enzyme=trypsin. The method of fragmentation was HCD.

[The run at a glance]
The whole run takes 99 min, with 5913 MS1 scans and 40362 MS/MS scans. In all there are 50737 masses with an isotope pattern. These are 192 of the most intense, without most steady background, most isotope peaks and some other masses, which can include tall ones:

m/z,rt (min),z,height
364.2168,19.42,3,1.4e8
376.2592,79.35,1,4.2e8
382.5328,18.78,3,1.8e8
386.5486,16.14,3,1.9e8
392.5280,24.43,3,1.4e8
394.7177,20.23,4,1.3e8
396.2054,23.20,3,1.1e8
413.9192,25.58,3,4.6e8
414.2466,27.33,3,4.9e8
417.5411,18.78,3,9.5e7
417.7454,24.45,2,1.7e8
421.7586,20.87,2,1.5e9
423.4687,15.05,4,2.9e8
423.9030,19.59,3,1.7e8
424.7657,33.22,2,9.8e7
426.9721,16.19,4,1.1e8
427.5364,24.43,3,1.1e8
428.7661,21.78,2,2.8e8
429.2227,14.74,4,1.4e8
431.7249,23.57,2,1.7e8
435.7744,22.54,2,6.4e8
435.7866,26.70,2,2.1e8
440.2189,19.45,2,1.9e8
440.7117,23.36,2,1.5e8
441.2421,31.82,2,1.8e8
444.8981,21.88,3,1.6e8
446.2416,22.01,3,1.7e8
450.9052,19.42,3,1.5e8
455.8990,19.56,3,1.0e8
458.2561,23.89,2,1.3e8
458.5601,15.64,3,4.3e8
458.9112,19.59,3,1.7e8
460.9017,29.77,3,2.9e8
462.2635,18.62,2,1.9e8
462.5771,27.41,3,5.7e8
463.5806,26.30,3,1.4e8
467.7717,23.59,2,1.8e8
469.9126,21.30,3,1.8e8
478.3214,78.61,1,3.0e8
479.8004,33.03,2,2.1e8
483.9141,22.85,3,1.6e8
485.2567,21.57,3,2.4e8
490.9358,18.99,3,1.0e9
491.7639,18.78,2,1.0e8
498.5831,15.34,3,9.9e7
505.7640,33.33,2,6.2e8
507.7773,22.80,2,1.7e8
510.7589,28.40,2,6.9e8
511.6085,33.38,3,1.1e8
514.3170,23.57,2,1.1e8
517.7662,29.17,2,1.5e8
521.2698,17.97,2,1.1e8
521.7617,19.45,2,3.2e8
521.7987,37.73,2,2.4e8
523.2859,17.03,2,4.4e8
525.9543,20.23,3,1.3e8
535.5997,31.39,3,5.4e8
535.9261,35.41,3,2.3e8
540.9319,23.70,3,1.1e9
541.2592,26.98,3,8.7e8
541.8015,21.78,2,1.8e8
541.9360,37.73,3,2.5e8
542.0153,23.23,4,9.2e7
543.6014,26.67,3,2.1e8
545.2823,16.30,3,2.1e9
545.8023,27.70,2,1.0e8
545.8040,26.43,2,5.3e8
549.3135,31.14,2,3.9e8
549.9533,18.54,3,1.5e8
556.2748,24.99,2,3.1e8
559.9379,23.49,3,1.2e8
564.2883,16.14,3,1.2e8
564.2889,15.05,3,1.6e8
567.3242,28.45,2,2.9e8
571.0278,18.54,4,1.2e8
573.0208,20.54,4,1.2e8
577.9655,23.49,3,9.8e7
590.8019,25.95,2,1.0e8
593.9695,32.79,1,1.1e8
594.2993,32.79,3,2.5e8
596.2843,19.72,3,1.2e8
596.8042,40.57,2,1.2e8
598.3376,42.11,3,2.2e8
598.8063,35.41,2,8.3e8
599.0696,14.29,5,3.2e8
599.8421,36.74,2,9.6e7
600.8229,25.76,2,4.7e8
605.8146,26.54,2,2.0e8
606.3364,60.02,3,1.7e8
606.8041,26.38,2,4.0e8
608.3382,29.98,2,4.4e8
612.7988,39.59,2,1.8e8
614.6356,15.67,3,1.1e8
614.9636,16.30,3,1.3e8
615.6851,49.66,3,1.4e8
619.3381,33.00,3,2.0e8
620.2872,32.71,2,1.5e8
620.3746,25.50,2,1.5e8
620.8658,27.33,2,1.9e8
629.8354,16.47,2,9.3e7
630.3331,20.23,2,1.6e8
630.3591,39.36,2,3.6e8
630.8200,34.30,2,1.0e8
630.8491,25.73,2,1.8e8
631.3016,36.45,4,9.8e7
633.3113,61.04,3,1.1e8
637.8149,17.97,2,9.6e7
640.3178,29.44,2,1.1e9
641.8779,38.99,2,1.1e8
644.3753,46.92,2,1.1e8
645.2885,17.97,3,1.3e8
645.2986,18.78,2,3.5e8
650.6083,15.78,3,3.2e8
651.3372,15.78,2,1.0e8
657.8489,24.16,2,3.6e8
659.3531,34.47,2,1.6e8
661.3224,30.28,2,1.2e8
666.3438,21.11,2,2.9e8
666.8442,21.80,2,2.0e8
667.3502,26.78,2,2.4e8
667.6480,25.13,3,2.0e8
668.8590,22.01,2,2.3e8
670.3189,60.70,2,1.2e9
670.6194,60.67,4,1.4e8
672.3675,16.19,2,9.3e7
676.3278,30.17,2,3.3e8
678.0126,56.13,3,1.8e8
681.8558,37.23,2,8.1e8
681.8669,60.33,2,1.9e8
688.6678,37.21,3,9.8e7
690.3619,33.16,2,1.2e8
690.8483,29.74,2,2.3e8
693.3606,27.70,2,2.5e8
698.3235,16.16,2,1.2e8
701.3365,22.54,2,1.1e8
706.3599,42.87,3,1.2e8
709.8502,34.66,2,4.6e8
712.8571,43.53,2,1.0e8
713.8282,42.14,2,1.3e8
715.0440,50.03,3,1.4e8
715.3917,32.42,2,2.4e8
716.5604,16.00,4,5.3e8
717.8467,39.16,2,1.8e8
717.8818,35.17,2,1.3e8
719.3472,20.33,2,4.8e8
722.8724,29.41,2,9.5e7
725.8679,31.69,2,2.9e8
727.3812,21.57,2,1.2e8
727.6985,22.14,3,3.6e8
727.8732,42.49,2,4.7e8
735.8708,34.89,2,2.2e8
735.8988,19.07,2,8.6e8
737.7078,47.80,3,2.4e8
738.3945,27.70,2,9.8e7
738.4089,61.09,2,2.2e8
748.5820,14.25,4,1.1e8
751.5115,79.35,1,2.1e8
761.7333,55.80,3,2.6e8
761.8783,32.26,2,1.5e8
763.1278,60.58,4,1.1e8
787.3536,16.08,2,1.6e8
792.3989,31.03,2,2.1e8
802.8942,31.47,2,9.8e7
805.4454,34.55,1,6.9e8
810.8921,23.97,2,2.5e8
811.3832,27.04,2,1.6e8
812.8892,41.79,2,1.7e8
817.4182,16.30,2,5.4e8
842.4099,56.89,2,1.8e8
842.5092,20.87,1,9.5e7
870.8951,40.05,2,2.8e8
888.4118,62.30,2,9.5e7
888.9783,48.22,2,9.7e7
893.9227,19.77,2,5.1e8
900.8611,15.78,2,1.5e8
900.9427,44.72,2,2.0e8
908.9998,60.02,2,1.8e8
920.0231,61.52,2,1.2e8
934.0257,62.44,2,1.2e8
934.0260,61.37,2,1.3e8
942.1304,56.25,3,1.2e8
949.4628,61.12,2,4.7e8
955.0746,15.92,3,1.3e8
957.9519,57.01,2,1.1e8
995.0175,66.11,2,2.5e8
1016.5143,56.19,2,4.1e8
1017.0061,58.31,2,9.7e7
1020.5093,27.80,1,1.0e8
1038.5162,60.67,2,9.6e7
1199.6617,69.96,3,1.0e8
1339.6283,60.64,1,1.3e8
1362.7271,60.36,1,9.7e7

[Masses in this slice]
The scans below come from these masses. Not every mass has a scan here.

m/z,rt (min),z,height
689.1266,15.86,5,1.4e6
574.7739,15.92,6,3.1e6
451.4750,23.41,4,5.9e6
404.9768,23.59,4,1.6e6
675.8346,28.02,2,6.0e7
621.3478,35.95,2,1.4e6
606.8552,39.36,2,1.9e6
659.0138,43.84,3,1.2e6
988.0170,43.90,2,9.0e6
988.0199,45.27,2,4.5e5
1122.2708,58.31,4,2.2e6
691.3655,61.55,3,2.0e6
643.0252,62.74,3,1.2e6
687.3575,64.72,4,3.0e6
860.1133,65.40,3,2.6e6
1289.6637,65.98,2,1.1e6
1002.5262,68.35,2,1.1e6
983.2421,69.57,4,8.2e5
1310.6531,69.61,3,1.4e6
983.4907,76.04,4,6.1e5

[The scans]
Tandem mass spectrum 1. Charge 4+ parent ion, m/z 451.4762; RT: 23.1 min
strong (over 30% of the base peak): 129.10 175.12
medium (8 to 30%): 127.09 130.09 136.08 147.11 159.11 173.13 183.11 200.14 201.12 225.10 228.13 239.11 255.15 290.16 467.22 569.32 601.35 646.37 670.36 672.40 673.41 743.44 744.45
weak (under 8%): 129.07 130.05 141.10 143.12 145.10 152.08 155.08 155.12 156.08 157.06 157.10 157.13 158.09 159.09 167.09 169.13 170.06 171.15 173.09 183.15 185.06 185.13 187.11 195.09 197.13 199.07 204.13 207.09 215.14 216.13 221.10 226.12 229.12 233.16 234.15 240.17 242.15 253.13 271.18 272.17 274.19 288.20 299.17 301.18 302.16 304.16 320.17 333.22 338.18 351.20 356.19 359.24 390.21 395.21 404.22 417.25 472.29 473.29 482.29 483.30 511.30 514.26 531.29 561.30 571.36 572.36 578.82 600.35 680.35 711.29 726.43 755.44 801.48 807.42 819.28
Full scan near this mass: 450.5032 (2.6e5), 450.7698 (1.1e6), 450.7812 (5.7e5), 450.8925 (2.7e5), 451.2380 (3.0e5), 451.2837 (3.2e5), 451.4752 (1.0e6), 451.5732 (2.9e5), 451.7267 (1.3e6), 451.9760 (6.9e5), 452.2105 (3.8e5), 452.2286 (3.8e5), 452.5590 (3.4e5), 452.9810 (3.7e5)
First choice: HSLEEDLATHTSGHLR (very strong)
Peaks accounted for: 158.09 (y1-NH3); 175.12 (y1); 207.09 (b2-H2O); 225.10 (b2); 271.18 (y2-NH3); 288.20 (y2); 320.17 (b3-H2O); 338.18 (b3); 395.21 (y7-H2O^2+); 404.22 (y7^2+); 467.22 (b4); 482.29 (y4); 569.32 (y5); 670.36 (y6); 711.29 (b6); 807.42 (y7)

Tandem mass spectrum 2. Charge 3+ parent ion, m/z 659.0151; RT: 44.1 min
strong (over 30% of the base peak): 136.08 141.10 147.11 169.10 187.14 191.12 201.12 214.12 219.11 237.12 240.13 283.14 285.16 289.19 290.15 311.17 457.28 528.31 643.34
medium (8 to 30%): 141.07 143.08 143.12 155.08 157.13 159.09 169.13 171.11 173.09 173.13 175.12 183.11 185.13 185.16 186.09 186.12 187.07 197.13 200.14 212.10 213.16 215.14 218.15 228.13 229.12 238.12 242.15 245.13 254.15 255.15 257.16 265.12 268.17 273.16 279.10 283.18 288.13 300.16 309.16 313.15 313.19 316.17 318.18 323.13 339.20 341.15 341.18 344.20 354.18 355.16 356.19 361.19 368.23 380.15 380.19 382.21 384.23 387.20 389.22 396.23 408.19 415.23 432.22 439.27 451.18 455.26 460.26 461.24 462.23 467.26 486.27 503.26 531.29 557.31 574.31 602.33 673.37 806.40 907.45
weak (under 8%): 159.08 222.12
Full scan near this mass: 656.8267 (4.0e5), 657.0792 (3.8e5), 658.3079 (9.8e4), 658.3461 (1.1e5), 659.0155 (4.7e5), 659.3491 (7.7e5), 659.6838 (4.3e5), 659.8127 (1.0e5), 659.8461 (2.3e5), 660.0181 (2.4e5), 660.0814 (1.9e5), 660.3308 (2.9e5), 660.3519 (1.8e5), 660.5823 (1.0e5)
First choice: FAVAAAAAPANITYDAPAAAK (very strong)
Peaks accounted for: 136.08 (imm. Y); 147.11 (y1); 191.12 (a2); 200.14 (y2-H2O); 201.12 (y2-NH3); 214.12 (int. AAA); 218.15 (y2); 219.11 (b2); 240.13 (int. AAP); 242.15 (int. AVA); 283.14 (int. PAN); 285.16 (int. AAAA); 289.19 (y3); 311.17 (int. AAAP); 313.19 (int. AVAA); 318.18 (b3); 354.18 (int. APAN); 355.16 (int. DAPA); 380.15 (int. TYD); 389.22 (b4); 396.23 (int. PANI); 451.18 (int. TYDA); 457.28 (y5); 460.26 (b5); 528.31 (y6); 531.29 (b6); 602.33 (b7); 643.34 (y7); 673.37 (b8); 806.40 (y8); 907.45 (y9)

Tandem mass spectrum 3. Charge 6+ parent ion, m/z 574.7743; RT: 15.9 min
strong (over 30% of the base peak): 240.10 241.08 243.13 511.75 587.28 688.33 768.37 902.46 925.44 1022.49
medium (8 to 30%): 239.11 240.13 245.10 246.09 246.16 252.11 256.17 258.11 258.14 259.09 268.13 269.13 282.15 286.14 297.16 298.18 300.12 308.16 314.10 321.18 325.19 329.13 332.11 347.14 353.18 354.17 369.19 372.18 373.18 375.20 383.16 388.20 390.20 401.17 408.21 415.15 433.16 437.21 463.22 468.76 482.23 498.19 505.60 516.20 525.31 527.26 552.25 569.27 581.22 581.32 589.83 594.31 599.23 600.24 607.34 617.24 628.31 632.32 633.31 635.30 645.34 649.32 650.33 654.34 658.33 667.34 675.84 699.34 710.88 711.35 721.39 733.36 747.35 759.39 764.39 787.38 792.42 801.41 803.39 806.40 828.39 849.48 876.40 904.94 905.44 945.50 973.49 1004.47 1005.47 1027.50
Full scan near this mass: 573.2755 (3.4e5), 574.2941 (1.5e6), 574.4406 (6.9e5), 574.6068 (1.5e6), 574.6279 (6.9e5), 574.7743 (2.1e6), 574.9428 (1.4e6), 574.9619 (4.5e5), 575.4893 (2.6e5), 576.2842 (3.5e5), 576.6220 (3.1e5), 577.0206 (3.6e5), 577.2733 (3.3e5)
First choice: DSETTTPVPAAGGTNPHPTAAATHHPPEATHNEK at M+2 (strong)
Peaks accounted for: 240.13 (int. PAA); 258.14 (y2-H2O); 297.16 (int. PAAG); 298.18 (int. TPV); 314.10 (b3-H2O); 332.11 (b3); 372.18 (int. HHP); 373.18 (y3-NH3); 390.20 (y3); 415.15 (b4-H2O); 433.16 (b4); 463.22 (y8^2+); 511.75 (y9^2+); 516.20 (b5-H2O); 527.26 (y4); 617.24 (b6-H2O); 628.31 (y5); 649.32 (y18^3+); 699.34 (y6); 828.39 (y7); 904.94 (y17^2+); 905.44 (y17^2+ M+1); 925.44 (y8); 1004.47 (y9-H2O); 1005.47 (y9-NH3); 1022.49 (y9)

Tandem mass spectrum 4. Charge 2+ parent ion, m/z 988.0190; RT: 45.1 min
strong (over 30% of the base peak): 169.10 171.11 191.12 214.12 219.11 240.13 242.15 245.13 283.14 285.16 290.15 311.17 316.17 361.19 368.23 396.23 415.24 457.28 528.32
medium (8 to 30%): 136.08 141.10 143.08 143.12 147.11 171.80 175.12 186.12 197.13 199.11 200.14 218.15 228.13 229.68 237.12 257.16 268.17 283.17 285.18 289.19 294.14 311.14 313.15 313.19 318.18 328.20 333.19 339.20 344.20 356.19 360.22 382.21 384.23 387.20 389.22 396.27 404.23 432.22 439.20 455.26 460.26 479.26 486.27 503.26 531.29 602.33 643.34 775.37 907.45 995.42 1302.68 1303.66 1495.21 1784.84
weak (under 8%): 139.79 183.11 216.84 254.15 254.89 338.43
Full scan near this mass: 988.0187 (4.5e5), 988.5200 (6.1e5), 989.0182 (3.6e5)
The same neutral mass as scan 2, in a different charge state. Recurring here: scan 2's b7, y1, y2, y3, y5, y6, y7 and y9.
First choice: FAVAAAAAPANITYDAPAAAK (very strong)
Peaks accounted for: 136.08 (imm. Y); 147.11 (y1); 191.12 (a2); 200.14 (y2-H2O); 214.12 (int. AAA); 218.15 (y2); 219.11 (b2); 240.13 (int. AAP); 242.15 (int. AVA); 283.14 (int. PAN); 285.16 (int. AAAA); 289.19 (y3); 311.17 (int. AAAP); 313.19 (int. AVAA); 318.18 (b3); 360.22 (y4); 389.22 (b4); 396.23 (int. PANI); 457.28 (y5); 460.26 (b5); 528.32 (y6); 531.29 (b6); 602.33 (b7); 643.34 (y7); 907.45 (y9); 1302.68 (y13)

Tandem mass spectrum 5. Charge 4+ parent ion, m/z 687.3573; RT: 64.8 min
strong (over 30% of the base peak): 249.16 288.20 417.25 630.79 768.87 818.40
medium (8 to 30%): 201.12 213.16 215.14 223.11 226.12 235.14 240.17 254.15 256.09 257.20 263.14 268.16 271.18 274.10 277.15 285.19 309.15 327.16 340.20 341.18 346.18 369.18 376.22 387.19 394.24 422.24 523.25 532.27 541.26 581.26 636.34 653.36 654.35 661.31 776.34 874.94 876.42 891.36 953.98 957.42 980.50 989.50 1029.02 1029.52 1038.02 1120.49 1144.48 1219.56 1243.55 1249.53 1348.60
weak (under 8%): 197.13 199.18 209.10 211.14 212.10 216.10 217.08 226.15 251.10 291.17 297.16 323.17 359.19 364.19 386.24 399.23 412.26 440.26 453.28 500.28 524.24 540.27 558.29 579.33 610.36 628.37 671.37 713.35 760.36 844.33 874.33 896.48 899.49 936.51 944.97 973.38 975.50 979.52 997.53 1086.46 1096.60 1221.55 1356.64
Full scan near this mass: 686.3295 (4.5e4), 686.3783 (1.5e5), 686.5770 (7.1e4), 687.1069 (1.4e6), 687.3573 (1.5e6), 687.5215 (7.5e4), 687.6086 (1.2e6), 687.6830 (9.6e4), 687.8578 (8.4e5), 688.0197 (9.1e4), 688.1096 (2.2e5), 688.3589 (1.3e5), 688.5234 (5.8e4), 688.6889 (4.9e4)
First choice: EDTIKLPAGTIAYLVNRDDN(deam)EELR (strong)
Peaks accounted for: 217.08 (a2); 226.12 (int. PAG); 271.18 (y2-NH3); 288.20 (y2); 327.16 (int. PAGT); 376.22 (int. YLV); 399.23 (y3-H2O); 417.25 (y3); 524.24 (y8^2+); 581.26 (y9^2+); 630.79 (y10^2+); 661.31 (y5); 760.36 (y12-NH3^2+); 768.87 (y12^2+); 776.34 (y6); 874.33 (y7-NH3); 891.36 (y7); 1144.48 (y9-NH3); 1243.55 (y10-NH3); 1356.64 (y11-NH3)

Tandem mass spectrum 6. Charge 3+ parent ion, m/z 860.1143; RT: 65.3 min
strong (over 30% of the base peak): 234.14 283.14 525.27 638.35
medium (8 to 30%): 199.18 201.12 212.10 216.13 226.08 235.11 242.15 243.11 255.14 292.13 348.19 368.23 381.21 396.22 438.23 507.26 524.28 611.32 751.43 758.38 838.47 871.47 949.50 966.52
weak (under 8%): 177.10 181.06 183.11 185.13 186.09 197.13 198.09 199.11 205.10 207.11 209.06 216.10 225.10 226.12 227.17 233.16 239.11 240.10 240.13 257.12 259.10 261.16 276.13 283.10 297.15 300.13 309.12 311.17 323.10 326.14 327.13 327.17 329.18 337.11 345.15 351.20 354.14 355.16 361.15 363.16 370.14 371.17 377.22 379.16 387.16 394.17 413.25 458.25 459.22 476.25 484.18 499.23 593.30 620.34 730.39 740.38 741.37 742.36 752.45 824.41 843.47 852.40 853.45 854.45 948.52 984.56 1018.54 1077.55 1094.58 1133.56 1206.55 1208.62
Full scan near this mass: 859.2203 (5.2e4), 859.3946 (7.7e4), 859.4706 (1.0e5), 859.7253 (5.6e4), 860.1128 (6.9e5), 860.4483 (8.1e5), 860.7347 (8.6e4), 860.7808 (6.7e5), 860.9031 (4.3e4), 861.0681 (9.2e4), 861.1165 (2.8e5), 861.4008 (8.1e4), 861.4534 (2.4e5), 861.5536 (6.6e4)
First choice: PGQIQSFLLSGNQNQQSILSGFSK (weak); PGQLQSFLLSGNQNQQSILSGFSK (weak)
The I/L forms fit the peaks equally well.
Peaks accounted for, taking the likeliest candidate: 177.10 (int. GF-CO); 183.11 (int. LS-H2O); 186.09 (int. GQ); 198.09 (int. QS-H2O); 199.18 (int. LL-CO); 201.12 (int. LS); 205.10 (int. GF); 207.11 (int. SF-CO); 216.10 (int. QS); 216.13 (y2-H2O); 227.17 (int. LL); 233.16 (int. FL-CO); 234.14 (y2); 235.11 (int. SF); 242.15 (int. QI); 243.11 (int. NQ); 255.14 (a3); 257.12 (int. QQ); 259.10 (int. SGN); 261.16 (int. FL); 283.14 (b3); 292.13 (int. SGF); 300.13 (int. GNQ); 311.17 (int. IQS-H2O); 329.18 (int. IQS); 345.15 (int. QSF-H2O); 348.19 (int. SFL); 363.16 (int. QSF); 368.23 (a4); 371.17 (int. QNQ); 379.16 (int. SGFS); 381.21 (y3); 387.16 (int. SGNQ); 396.22 (b4); 438.23 (y4); 476.25 (int. IQSF); 499.23 (int. QNQQ); 507.26 (b5-NH3); 524.28 (b5); 525.27 (y5); 593.30 (b6-H2O); 611.32 (b6); 620.34 (y6-H2O); 638.35 (y6); 730.39 (a7); 751.43 (y7); 758.38 (b7); 838.47 (y8); 843.47 (a8); 853.45 (b8-H2O); 871.47 (b8); 948.52 (y9-H2O); 949.50 (y9-NH3); 966.52 (y9); 984.56 (b9); 1077.55 (y10-NH3); 1094.58 (y10); 1208.62 (y11)

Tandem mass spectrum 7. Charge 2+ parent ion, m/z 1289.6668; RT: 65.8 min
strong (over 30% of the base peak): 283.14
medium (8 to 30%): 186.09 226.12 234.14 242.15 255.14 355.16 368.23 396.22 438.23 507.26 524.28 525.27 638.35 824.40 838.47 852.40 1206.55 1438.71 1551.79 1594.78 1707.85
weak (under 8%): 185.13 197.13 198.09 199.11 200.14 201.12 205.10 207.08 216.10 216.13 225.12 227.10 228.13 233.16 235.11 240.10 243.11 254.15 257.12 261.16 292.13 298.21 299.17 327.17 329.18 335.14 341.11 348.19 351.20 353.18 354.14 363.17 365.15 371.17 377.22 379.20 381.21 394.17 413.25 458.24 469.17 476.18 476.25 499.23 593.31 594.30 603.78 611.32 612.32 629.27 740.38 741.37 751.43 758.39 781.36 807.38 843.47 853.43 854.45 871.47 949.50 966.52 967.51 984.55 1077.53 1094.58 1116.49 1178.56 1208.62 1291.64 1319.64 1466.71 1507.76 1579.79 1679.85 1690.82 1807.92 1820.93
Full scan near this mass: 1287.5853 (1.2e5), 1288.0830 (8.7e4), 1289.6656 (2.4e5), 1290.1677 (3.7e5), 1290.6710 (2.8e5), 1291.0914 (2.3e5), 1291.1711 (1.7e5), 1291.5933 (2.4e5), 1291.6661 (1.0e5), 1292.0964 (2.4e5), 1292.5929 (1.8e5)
First choice: PGQIQSFLLSGNQNQQSILSGFSK (weak); PGQLQSFLLSGNQNQQSILSGFSK (weak)
The I/L forms fit the peaks equally well.
Peaks accounted for, taking the likeliest candidate: 186.09 (int. GQ); 198.09 (int. QS-H2O); 201.12 (int. LS); 205.10 (int. GF); 216.10 (int. QS); 216.13 (y2-H2O); 233.16 (int. FL-CO); 234.14 (y2); 235.11 (int. SF); 242.15 (int. QI); 243.11 (int. NQ); 255.14 (a3); 257.12 (int. QQ); 261.16 (int. FL); 283.14 (b3); 292.13 (int. SGF); 299.17 (int. GQI); 329.18 (int. IQS); 348.19 (int. SFL); 363.17 (int. QSF); 368.23 (a4); 371.17 (int. QNQ); 379.20 (b4-NH3); 381.21 (y3); 396.22 (b4); 438.23 (y4); 476.25 (int. IQSF); 499.23 (int. QNQQ); 507.26 (b5-NH3); 524.28 (b5); 525.27 (y5); 593.31 (b6-H2O); 611.32 (b6); 638.35 (y6); 740.38 (b7-H2O); 751.43 (y7); 758.39 (b7); 838.47 (y8); 843.47 (a8); 871.47 (b8); 949.50 (y9-NH3); 966.52 (y9); 967.51 (b9-NH3); 984.55 (b9); 1094.58 (y10); 1208.62 (y11); 1507.76 (y14); 1594.78 (y15); 1690.82 (y16-NH3); 1707.85 (y16); 1820.93 (y17)

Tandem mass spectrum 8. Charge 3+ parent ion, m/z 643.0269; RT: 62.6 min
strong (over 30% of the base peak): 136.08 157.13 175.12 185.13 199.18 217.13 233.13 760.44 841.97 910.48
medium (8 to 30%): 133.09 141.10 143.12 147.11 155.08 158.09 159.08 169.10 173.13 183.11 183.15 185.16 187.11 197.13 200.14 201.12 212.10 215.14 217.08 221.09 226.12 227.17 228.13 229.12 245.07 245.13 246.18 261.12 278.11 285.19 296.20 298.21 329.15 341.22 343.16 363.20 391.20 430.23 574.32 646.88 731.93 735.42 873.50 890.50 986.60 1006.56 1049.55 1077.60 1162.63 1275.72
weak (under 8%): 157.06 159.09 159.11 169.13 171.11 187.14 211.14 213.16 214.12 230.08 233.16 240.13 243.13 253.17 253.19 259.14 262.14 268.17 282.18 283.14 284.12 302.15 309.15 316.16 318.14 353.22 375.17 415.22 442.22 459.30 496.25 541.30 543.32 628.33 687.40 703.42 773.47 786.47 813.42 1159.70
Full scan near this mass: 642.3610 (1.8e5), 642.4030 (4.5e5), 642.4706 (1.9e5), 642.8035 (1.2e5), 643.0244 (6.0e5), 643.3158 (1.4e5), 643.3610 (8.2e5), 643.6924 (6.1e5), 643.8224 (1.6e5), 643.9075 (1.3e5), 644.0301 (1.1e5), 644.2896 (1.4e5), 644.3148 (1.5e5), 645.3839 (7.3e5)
First choice: FPYGGIILRPGFIYGTR (very strong)
Peaks accounted for: 136.08 (imm. Y); 158.09 (y1-NH3); 175.12 (y1); 217.13 (a2); 228.13 (int. GGI); 245.13 (b2); 259.14 (y2-NH3); 278.11 (int. YGG); 316.16 (y3-NH3); 318.14 (int. PYG); 341.22 (int. GGII); 375.17 (int. PYGG); 391.20 (int. YGGI); 496.25 (y4); 646.88 (y11^2+); 703.42 (y12^2+); 731.93 (y13^2+); 760.44 (y14^2+); 813.42 (y7); 841.97 (y15^2+); 890.50 (y16^2+); 910.48 (y8); 1049.55 (y9-NH3); 1162.63 (y10-NH3); 1275.72 (y11-NH3)
Likely also present: AIIISVIDNVVK [z=2] - 147.11 (y1); 185.13 (b2); 246.18 (y2); 298.21 (b3); 574.32 (y5); 687.40 (y6); 786.47 (y7); 873.50 (y8)

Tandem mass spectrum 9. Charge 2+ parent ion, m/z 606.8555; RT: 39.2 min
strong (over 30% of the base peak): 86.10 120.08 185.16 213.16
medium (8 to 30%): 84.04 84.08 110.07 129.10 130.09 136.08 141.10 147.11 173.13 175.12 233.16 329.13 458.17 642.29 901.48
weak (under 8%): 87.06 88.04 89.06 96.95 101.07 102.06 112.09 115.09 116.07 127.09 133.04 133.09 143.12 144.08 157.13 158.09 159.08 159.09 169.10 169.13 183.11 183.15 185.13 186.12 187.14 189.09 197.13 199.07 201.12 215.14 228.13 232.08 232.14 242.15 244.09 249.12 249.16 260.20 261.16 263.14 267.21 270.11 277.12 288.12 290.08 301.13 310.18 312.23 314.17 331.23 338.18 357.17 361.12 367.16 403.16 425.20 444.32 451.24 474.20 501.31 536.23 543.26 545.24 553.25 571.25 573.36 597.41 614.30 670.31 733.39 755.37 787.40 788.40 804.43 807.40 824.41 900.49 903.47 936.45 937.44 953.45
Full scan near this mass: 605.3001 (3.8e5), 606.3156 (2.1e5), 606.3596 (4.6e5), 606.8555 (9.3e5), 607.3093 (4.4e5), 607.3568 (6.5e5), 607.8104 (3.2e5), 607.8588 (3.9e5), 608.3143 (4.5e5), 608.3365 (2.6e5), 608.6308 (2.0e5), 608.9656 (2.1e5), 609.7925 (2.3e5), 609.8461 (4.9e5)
First choice: VLVPAC(cam)ELAIK (very strong)
Peaks accounted for: 84.04 (imm. E-H2O); 84.08 (imm. K-NH3); 86.10 (imm. L/I); 102.06 (imm. E); 129.10 (y1-H2O); 130.09 (y1-NH3); 133.04 (imm. C(cam)); 141.10 (int. PA-CO); 147.11 (y1); 169.10 (int. PA); 169.13 (int. VP-CO); 185.16 (a2); 197.13 (int. VP); 213.16 (b2); 232.08 (int. AC(cam)); 260.20 (y2); 290.08 (int. C(cam)E); 312.23 (b3); 314.17 (int. ELA); 329.13 (int. PAC(cam)); 331.23 (y3); 361.12 (int. AC(cam)E); 403.16 (int. C(cam)EL); 444.32 (y4); 451.24 (y8^2+); 458.17 (int. PAC(cam)E); 474.20 (int. AC(cam)EL); 571.25 (int. PAC(cam)EL); 573.36 (y5); 642.29 (int. PAC(cam)ELA); 733.39 (y6); 787.40 (y7-NH3); 804.43 (y7); 901.48 (y8)

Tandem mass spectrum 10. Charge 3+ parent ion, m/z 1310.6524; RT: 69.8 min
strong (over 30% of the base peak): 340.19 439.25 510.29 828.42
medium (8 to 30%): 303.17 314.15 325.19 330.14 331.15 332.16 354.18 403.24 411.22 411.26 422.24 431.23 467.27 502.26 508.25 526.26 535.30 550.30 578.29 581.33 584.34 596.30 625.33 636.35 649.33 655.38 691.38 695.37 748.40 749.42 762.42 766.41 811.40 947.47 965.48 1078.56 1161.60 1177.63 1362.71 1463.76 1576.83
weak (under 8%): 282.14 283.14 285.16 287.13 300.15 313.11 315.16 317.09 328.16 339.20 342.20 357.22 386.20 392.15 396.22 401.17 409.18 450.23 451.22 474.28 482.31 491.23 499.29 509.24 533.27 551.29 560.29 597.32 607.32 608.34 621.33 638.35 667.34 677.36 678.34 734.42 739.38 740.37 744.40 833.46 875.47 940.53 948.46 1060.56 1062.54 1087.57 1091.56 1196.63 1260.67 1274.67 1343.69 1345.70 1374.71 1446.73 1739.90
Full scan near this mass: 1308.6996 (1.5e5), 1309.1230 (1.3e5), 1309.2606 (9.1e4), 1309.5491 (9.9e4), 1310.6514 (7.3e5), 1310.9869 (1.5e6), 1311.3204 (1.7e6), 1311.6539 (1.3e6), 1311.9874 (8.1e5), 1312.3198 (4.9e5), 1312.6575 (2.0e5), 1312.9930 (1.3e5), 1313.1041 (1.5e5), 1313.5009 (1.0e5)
First choice: AGQPIEVAPSFVFLASNQC(cam)SSYITGQVLHPNGGTVVNA (strong)
Peaks accounted for: 282.14 (int. EVA-H2O); 283.14 (int. GQP); 285.16 (y3-H2O); 287.13 (int. TGQ); 300.15 (int. EVA); 303.17 (y3); 314.15 (int. PSF-H2O); 330.14 (int. SNQ); 332.16 (int. PSF); 339.20 (int. QPI); 340.19 (int. PIE); 354.18 (b4); 386.20 (int. LASN); 396.22 (int. GQPI); 431.23 (int. PSFV); 439.25 (int. PIEV); 450.23 (b5-NH3); 451.22 (int. SSYI); 467.27 (b5); 510.29 (int. PIEVA); 526.26 (int. PNGGTV); 578.29 (b6-H2O); 596.30 (b6); 677.36 (b7-H2O); 678.34 (b7-NH3); 691.38 (int. PSFVFL); 695.37 (b7); 748.40 (b8-H2O); 766.41 (b8); 811.40 (y9-NH3); 828.42 (y9); 947.47 (y10-H2O); 948.46 (y10-NH3); 965.48 (y10); 1060.56 (y11-H2O); 1078.56 (y11); 1177.63 (y12); 1196.63 (b12); 1343.69 (b13); 1345.70 (y14-NH3); 1362.71 (y14); 1446.73 (y15-NH3); 1463.76 (y15); 1576.83 (y16); 1739.90 (y17)

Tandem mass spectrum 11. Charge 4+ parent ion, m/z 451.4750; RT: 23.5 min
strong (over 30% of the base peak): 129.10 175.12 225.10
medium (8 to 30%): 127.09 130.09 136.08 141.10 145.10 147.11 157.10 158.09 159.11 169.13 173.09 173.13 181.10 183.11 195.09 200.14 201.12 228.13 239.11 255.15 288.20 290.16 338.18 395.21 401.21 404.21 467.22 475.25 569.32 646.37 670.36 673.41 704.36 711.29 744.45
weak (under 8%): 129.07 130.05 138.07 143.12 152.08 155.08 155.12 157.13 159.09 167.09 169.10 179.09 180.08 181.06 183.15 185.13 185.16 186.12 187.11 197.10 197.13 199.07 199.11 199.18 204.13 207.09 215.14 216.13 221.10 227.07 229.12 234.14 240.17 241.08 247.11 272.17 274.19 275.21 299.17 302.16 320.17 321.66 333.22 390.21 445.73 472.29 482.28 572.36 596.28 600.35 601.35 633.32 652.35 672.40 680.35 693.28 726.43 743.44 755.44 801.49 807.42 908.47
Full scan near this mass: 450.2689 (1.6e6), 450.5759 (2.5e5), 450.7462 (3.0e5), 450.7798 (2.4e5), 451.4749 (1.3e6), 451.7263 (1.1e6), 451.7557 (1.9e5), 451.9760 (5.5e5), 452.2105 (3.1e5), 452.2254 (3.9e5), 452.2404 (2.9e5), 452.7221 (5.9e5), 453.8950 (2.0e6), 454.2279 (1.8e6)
The same precursor as scan 1 and at about the same time. Recurring here: that scan's b6, y1, y2, y4, y5, y6, y7 and y7^2+.
First choice: HSLEEDLATHTSGHLR (very strong)
Peaks accounted for: 158.09 (y1-NH3); 175.12 (y1); 197.10 (a2); 207.09 (b2-H2O); 225.10 (b2); 288.20 (y2); 320.17 (b3-H2O); 338.18 (b3); 395.21 (y7-H2O^2+); 404.21 (y7^2+); 445.73 (y8-H2O^2+); 467.22 (b4); 482.28 (y4); 569.32 (y5); 652.35 (y6-H2O); 670.36 (y6); 693.28 (b6-H2O); 711.29 (b6); 807.42 (y7); 908.47 (y8)

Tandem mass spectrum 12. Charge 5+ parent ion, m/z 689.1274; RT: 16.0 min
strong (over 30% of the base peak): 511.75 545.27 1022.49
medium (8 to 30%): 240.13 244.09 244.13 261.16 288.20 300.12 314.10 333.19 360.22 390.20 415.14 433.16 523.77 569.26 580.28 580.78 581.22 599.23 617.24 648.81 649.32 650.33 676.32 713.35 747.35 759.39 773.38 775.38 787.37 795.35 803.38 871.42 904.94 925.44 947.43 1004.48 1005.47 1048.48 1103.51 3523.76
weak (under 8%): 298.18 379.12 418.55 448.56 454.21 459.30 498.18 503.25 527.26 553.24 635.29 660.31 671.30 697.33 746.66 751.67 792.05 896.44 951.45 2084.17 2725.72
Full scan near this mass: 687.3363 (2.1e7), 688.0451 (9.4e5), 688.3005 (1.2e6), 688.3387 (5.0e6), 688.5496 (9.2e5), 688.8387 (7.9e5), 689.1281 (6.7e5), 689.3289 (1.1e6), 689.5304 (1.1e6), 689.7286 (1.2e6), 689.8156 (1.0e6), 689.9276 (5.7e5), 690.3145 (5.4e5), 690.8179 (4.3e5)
First choice: DSETTTPVPAAGGTNPHPTAAATHHPPEATHNEK (strong)
Peaks accounted for: 240.13 (int. PAA); 244.13 (int. TAA); 298.18 (int. TPV); 314.10 (b3-H2O); 390.20 (y3); 415.14 (b4-H2O); 433.16 (b4); 511.75 (y9^2+); 527.26 (y4); 580.28 (y10^2+); 580.78 (y10^2+ M+1); 617.24 (b6-H2O); 648.81 (y11^2+); 649.32 (y18^3+); 904.94 (y17^2+); 925.44 (y8); 1004.48 (y9-H2O); 1005.47 (y9-NH3); 1022.49 (y9)

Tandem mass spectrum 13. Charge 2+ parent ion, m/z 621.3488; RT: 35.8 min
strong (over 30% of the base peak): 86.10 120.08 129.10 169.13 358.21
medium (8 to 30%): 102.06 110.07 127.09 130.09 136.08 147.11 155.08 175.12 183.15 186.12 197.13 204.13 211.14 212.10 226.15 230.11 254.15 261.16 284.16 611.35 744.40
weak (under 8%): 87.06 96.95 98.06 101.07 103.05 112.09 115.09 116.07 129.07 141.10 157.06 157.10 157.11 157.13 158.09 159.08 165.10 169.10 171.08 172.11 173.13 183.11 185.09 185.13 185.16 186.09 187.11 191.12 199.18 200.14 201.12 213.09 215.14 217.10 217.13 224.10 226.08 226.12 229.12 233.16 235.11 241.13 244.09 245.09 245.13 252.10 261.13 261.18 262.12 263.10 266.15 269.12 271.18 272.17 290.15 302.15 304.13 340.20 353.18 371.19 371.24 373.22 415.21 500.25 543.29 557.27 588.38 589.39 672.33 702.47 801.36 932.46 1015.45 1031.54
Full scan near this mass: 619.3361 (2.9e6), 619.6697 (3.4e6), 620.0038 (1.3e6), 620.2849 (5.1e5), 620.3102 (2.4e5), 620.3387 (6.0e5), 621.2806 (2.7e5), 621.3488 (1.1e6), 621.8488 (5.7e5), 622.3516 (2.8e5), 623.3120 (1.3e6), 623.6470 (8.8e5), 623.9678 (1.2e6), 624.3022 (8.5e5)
First choice: IPVSSFPGVPGGK (very strong)
Peaks accounted for: 86.10 (imm. L/I); 120.08 (imm. F); 127.09 (int. PG-CO); 129.10 (y1-H2O); 130.09 (y1-NH3); 147.11 (y1); 155.08 (int. PG); 157.10 (int. GV); 169.13 (int. PV-CO); 183.15 (a2); 186.12 (y2-H2O); 187.11 (y2-NH3); 197.13 (int. PV); 204.13 (y2); 211.14 (b2); 212.10 (int. PGG); 217.10 (int. SF-H2O); 217.13 (int. FP-CO); 235.11 (int. SF); 245.13 (int. FP); 254.15 (int. PGV); 261.16 (y3); 266.15 (int. PVS-H2O); 284.16 (int. PVS); 302.15 (int. FPG); 340.20 (y4-H2O); 358.21 (y4); 371.19 (int. PVSS); 611.35 (y7)

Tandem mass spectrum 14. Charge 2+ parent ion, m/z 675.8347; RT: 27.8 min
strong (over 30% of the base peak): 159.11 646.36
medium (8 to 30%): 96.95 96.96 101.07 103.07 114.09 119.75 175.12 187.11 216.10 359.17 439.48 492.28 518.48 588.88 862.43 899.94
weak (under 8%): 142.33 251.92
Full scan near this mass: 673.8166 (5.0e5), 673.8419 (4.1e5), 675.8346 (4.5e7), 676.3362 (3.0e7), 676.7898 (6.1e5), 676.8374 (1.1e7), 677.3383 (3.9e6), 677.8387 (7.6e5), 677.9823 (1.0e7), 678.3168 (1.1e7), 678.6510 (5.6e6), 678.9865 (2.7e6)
First choice: SVSSQSEPFNLR (moderate)
Peaks accounted for: 101.07 (imm. Q); 159.11 (a2); 175.12 (y1); 187.11 (b2); 216.10 (int. SQ); 646.36 (y5); 862.43 (y7)

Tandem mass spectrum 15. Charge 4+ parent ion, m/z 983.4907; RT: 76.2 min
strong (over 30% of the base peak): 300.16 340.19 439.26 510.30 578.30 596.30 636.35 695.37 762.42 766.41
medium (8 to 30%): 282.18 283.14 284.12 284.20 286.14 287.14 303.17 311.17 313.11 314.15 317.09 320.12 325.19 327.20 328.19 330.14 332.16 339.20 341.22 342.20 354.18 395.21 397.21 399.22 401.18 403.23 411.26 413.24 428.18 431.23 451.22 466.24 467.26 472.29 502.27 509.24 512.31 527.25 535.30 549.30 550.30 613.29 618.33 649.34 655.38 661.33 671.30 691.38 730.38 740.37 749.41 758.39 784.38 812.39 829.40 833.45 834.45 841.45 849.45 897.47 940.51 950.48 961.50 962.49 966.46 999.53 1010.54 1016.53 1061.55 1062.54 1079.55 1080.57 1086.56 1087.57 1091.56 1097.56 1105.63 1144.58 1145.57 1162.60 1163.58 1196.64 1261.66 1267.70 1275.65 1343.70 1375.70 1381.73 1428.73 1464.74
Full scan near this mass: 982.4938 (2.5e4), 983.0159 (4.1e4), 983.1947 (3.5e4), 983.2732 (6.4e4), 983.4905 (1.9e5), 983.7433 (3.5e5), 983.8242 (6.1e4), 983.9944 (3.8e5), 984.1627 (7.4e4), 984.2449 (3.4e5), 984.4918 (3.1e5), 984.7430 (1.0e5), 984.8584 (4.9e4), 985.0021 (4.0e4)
Against scan 10, this peptide measures about 1.00 Da heavier. The peaks in common include scan 10's b4, b5, b6, b7, b8, b12, b13 and y3. Moved by the same mass: that scan's y9 to 829.40, y10 to 966.46, y11 to 1079.55, y15 to 1464.74.
First choice: AGQPIEVAPSFVFLASNQC(cam)SSYITGQVLHPN(deam)GGTVVNA (moderate)
Peaks accounted for: 283.14 (int. GQP); 286.14 (y3-NH3); 287.14 (int. TGQ); 300.16 (int. EVA); 303.17 (y3); 314.15 (int. PSF-H2O); 330.14 (int. SNQ); 332.16 (int. PSF); 339.20 (int. QPI); 340.19 (int. PIE); 341.22 (int. QVL); 342.20 (int. IEV); 354.18 (b4); 401.18 (int. ASNQ); 413.24 (int. IEVA); 428.18 (int. PN(deam)GGT); 439.26 (int. PIEV); 467.26 (b5); 510.30 (int. PIEVA); 578.30 (b6-H2O); 596.30 (b6); 691.38 (int. PSFVFL); 695.37 (b7); 766.41 (b8); 812.39 (y9-NH3); 829.40 (y9); 966.46 (y10); 1061.55 (y11-H2O); 1079.55 (y11); 1097.56 (b11); 1196.64 (b12); 1343.70 (b13); 1464.74 (y15)

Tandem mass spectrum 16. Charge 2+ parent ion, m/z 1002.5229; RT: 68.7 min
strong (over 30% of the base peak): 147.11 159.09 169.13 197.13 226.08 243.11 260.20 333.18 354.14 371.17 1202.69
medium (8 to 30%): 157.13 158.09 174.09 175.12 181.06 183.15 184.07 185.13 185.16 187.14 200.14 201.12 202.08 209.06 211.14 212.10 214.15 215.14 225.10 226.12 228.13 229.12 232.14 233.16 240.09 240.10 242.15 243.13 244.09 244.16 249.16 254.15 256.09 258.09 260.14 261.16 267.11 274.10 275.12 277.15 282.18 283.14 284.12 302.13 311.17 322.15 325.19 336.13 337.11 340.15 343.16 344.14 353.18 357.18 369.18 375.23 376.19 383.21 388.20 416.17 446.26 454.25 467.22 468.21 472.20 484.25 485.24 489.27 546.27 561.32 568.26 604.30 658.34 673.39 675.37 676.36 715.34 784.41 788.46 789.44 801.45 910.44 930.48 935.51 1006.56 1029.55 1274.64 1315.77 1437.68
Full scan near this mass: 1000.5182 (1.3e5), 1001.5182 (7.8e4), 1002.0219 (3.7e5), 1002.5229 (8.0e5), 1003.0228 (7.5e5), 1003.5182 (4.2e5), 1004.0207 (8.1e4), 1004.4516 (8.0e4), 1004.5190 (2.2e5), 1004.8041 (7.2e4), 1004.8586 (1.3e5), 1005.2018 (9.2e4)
First choice: ALPVWYNMVEQNLIGEK (strong)
Peaks accounted for: 147.11 (y1); 157.13 (a2); 159.09 (imm. W); 185.13 (b2); 282.18 (b3); 333.18 (y3); 446.26 (y4); 673.39 (y6); 784.41 (y7-NH3); 801.45 (y7); 930.48 (y8); 1029.55 (y9); 1274.64 (y11); 1437.68 (y12)

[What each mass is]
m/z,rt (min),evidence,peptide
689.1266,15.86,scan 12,DSETTTPVPAAGGTNPHPTAAATHHPPEATHNEK
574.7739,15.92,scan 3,DSETTTPVPAAGGTNPHPTAAATHHPPEATHNEK at M+2
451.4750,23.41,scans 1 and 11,HSLEEDLATHTSGHLR
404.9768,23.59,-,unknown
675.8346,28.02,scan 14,SVSSQSEPFNLR (uncertain)
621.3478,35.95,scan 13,IPVSSFPGVPGGK
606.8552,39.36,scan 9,VLVPAC(cam)ELAIK
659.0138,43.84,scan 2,FAVAAAAAPANITYDAPAAAK
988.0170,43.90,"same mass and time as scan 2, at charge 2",FAVAAAAAPANITYDAPAAAK
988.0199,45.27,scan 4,FAVAAAAAPANITYDAPAAAK
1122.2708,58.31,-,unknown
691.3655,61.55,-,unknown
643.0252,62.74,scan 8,FPYGGIILRPGFIYGTR
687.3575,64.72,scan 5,EDTIKLPAGTIAYLVNRDDN(deam)EELR
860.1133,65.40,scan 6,PGQIQSFLLSGNQNQQSILSGFSK (I or L uncertain)
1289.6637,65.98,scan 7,PGQIQSFLLSGNQNQQSILSGFSK (I or L uncertain)
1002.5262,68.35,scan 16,ALPVWYNMVEQNLIGEK
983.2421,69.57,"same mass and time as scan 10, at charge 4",AGQPIEVAPSFVFLASNQC(cam)SSYITGQVLHPNGGTVVNA
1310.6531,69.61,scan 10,AGQPIEVAPSFVFLASNQC(cam)SSYITGQVLHPNGGTVVNA
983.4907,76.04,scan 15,AGQPIEVAPSFVFLASNQC(cam)SSYITGQVLHPN(deam)GGTVVNA (uncertain)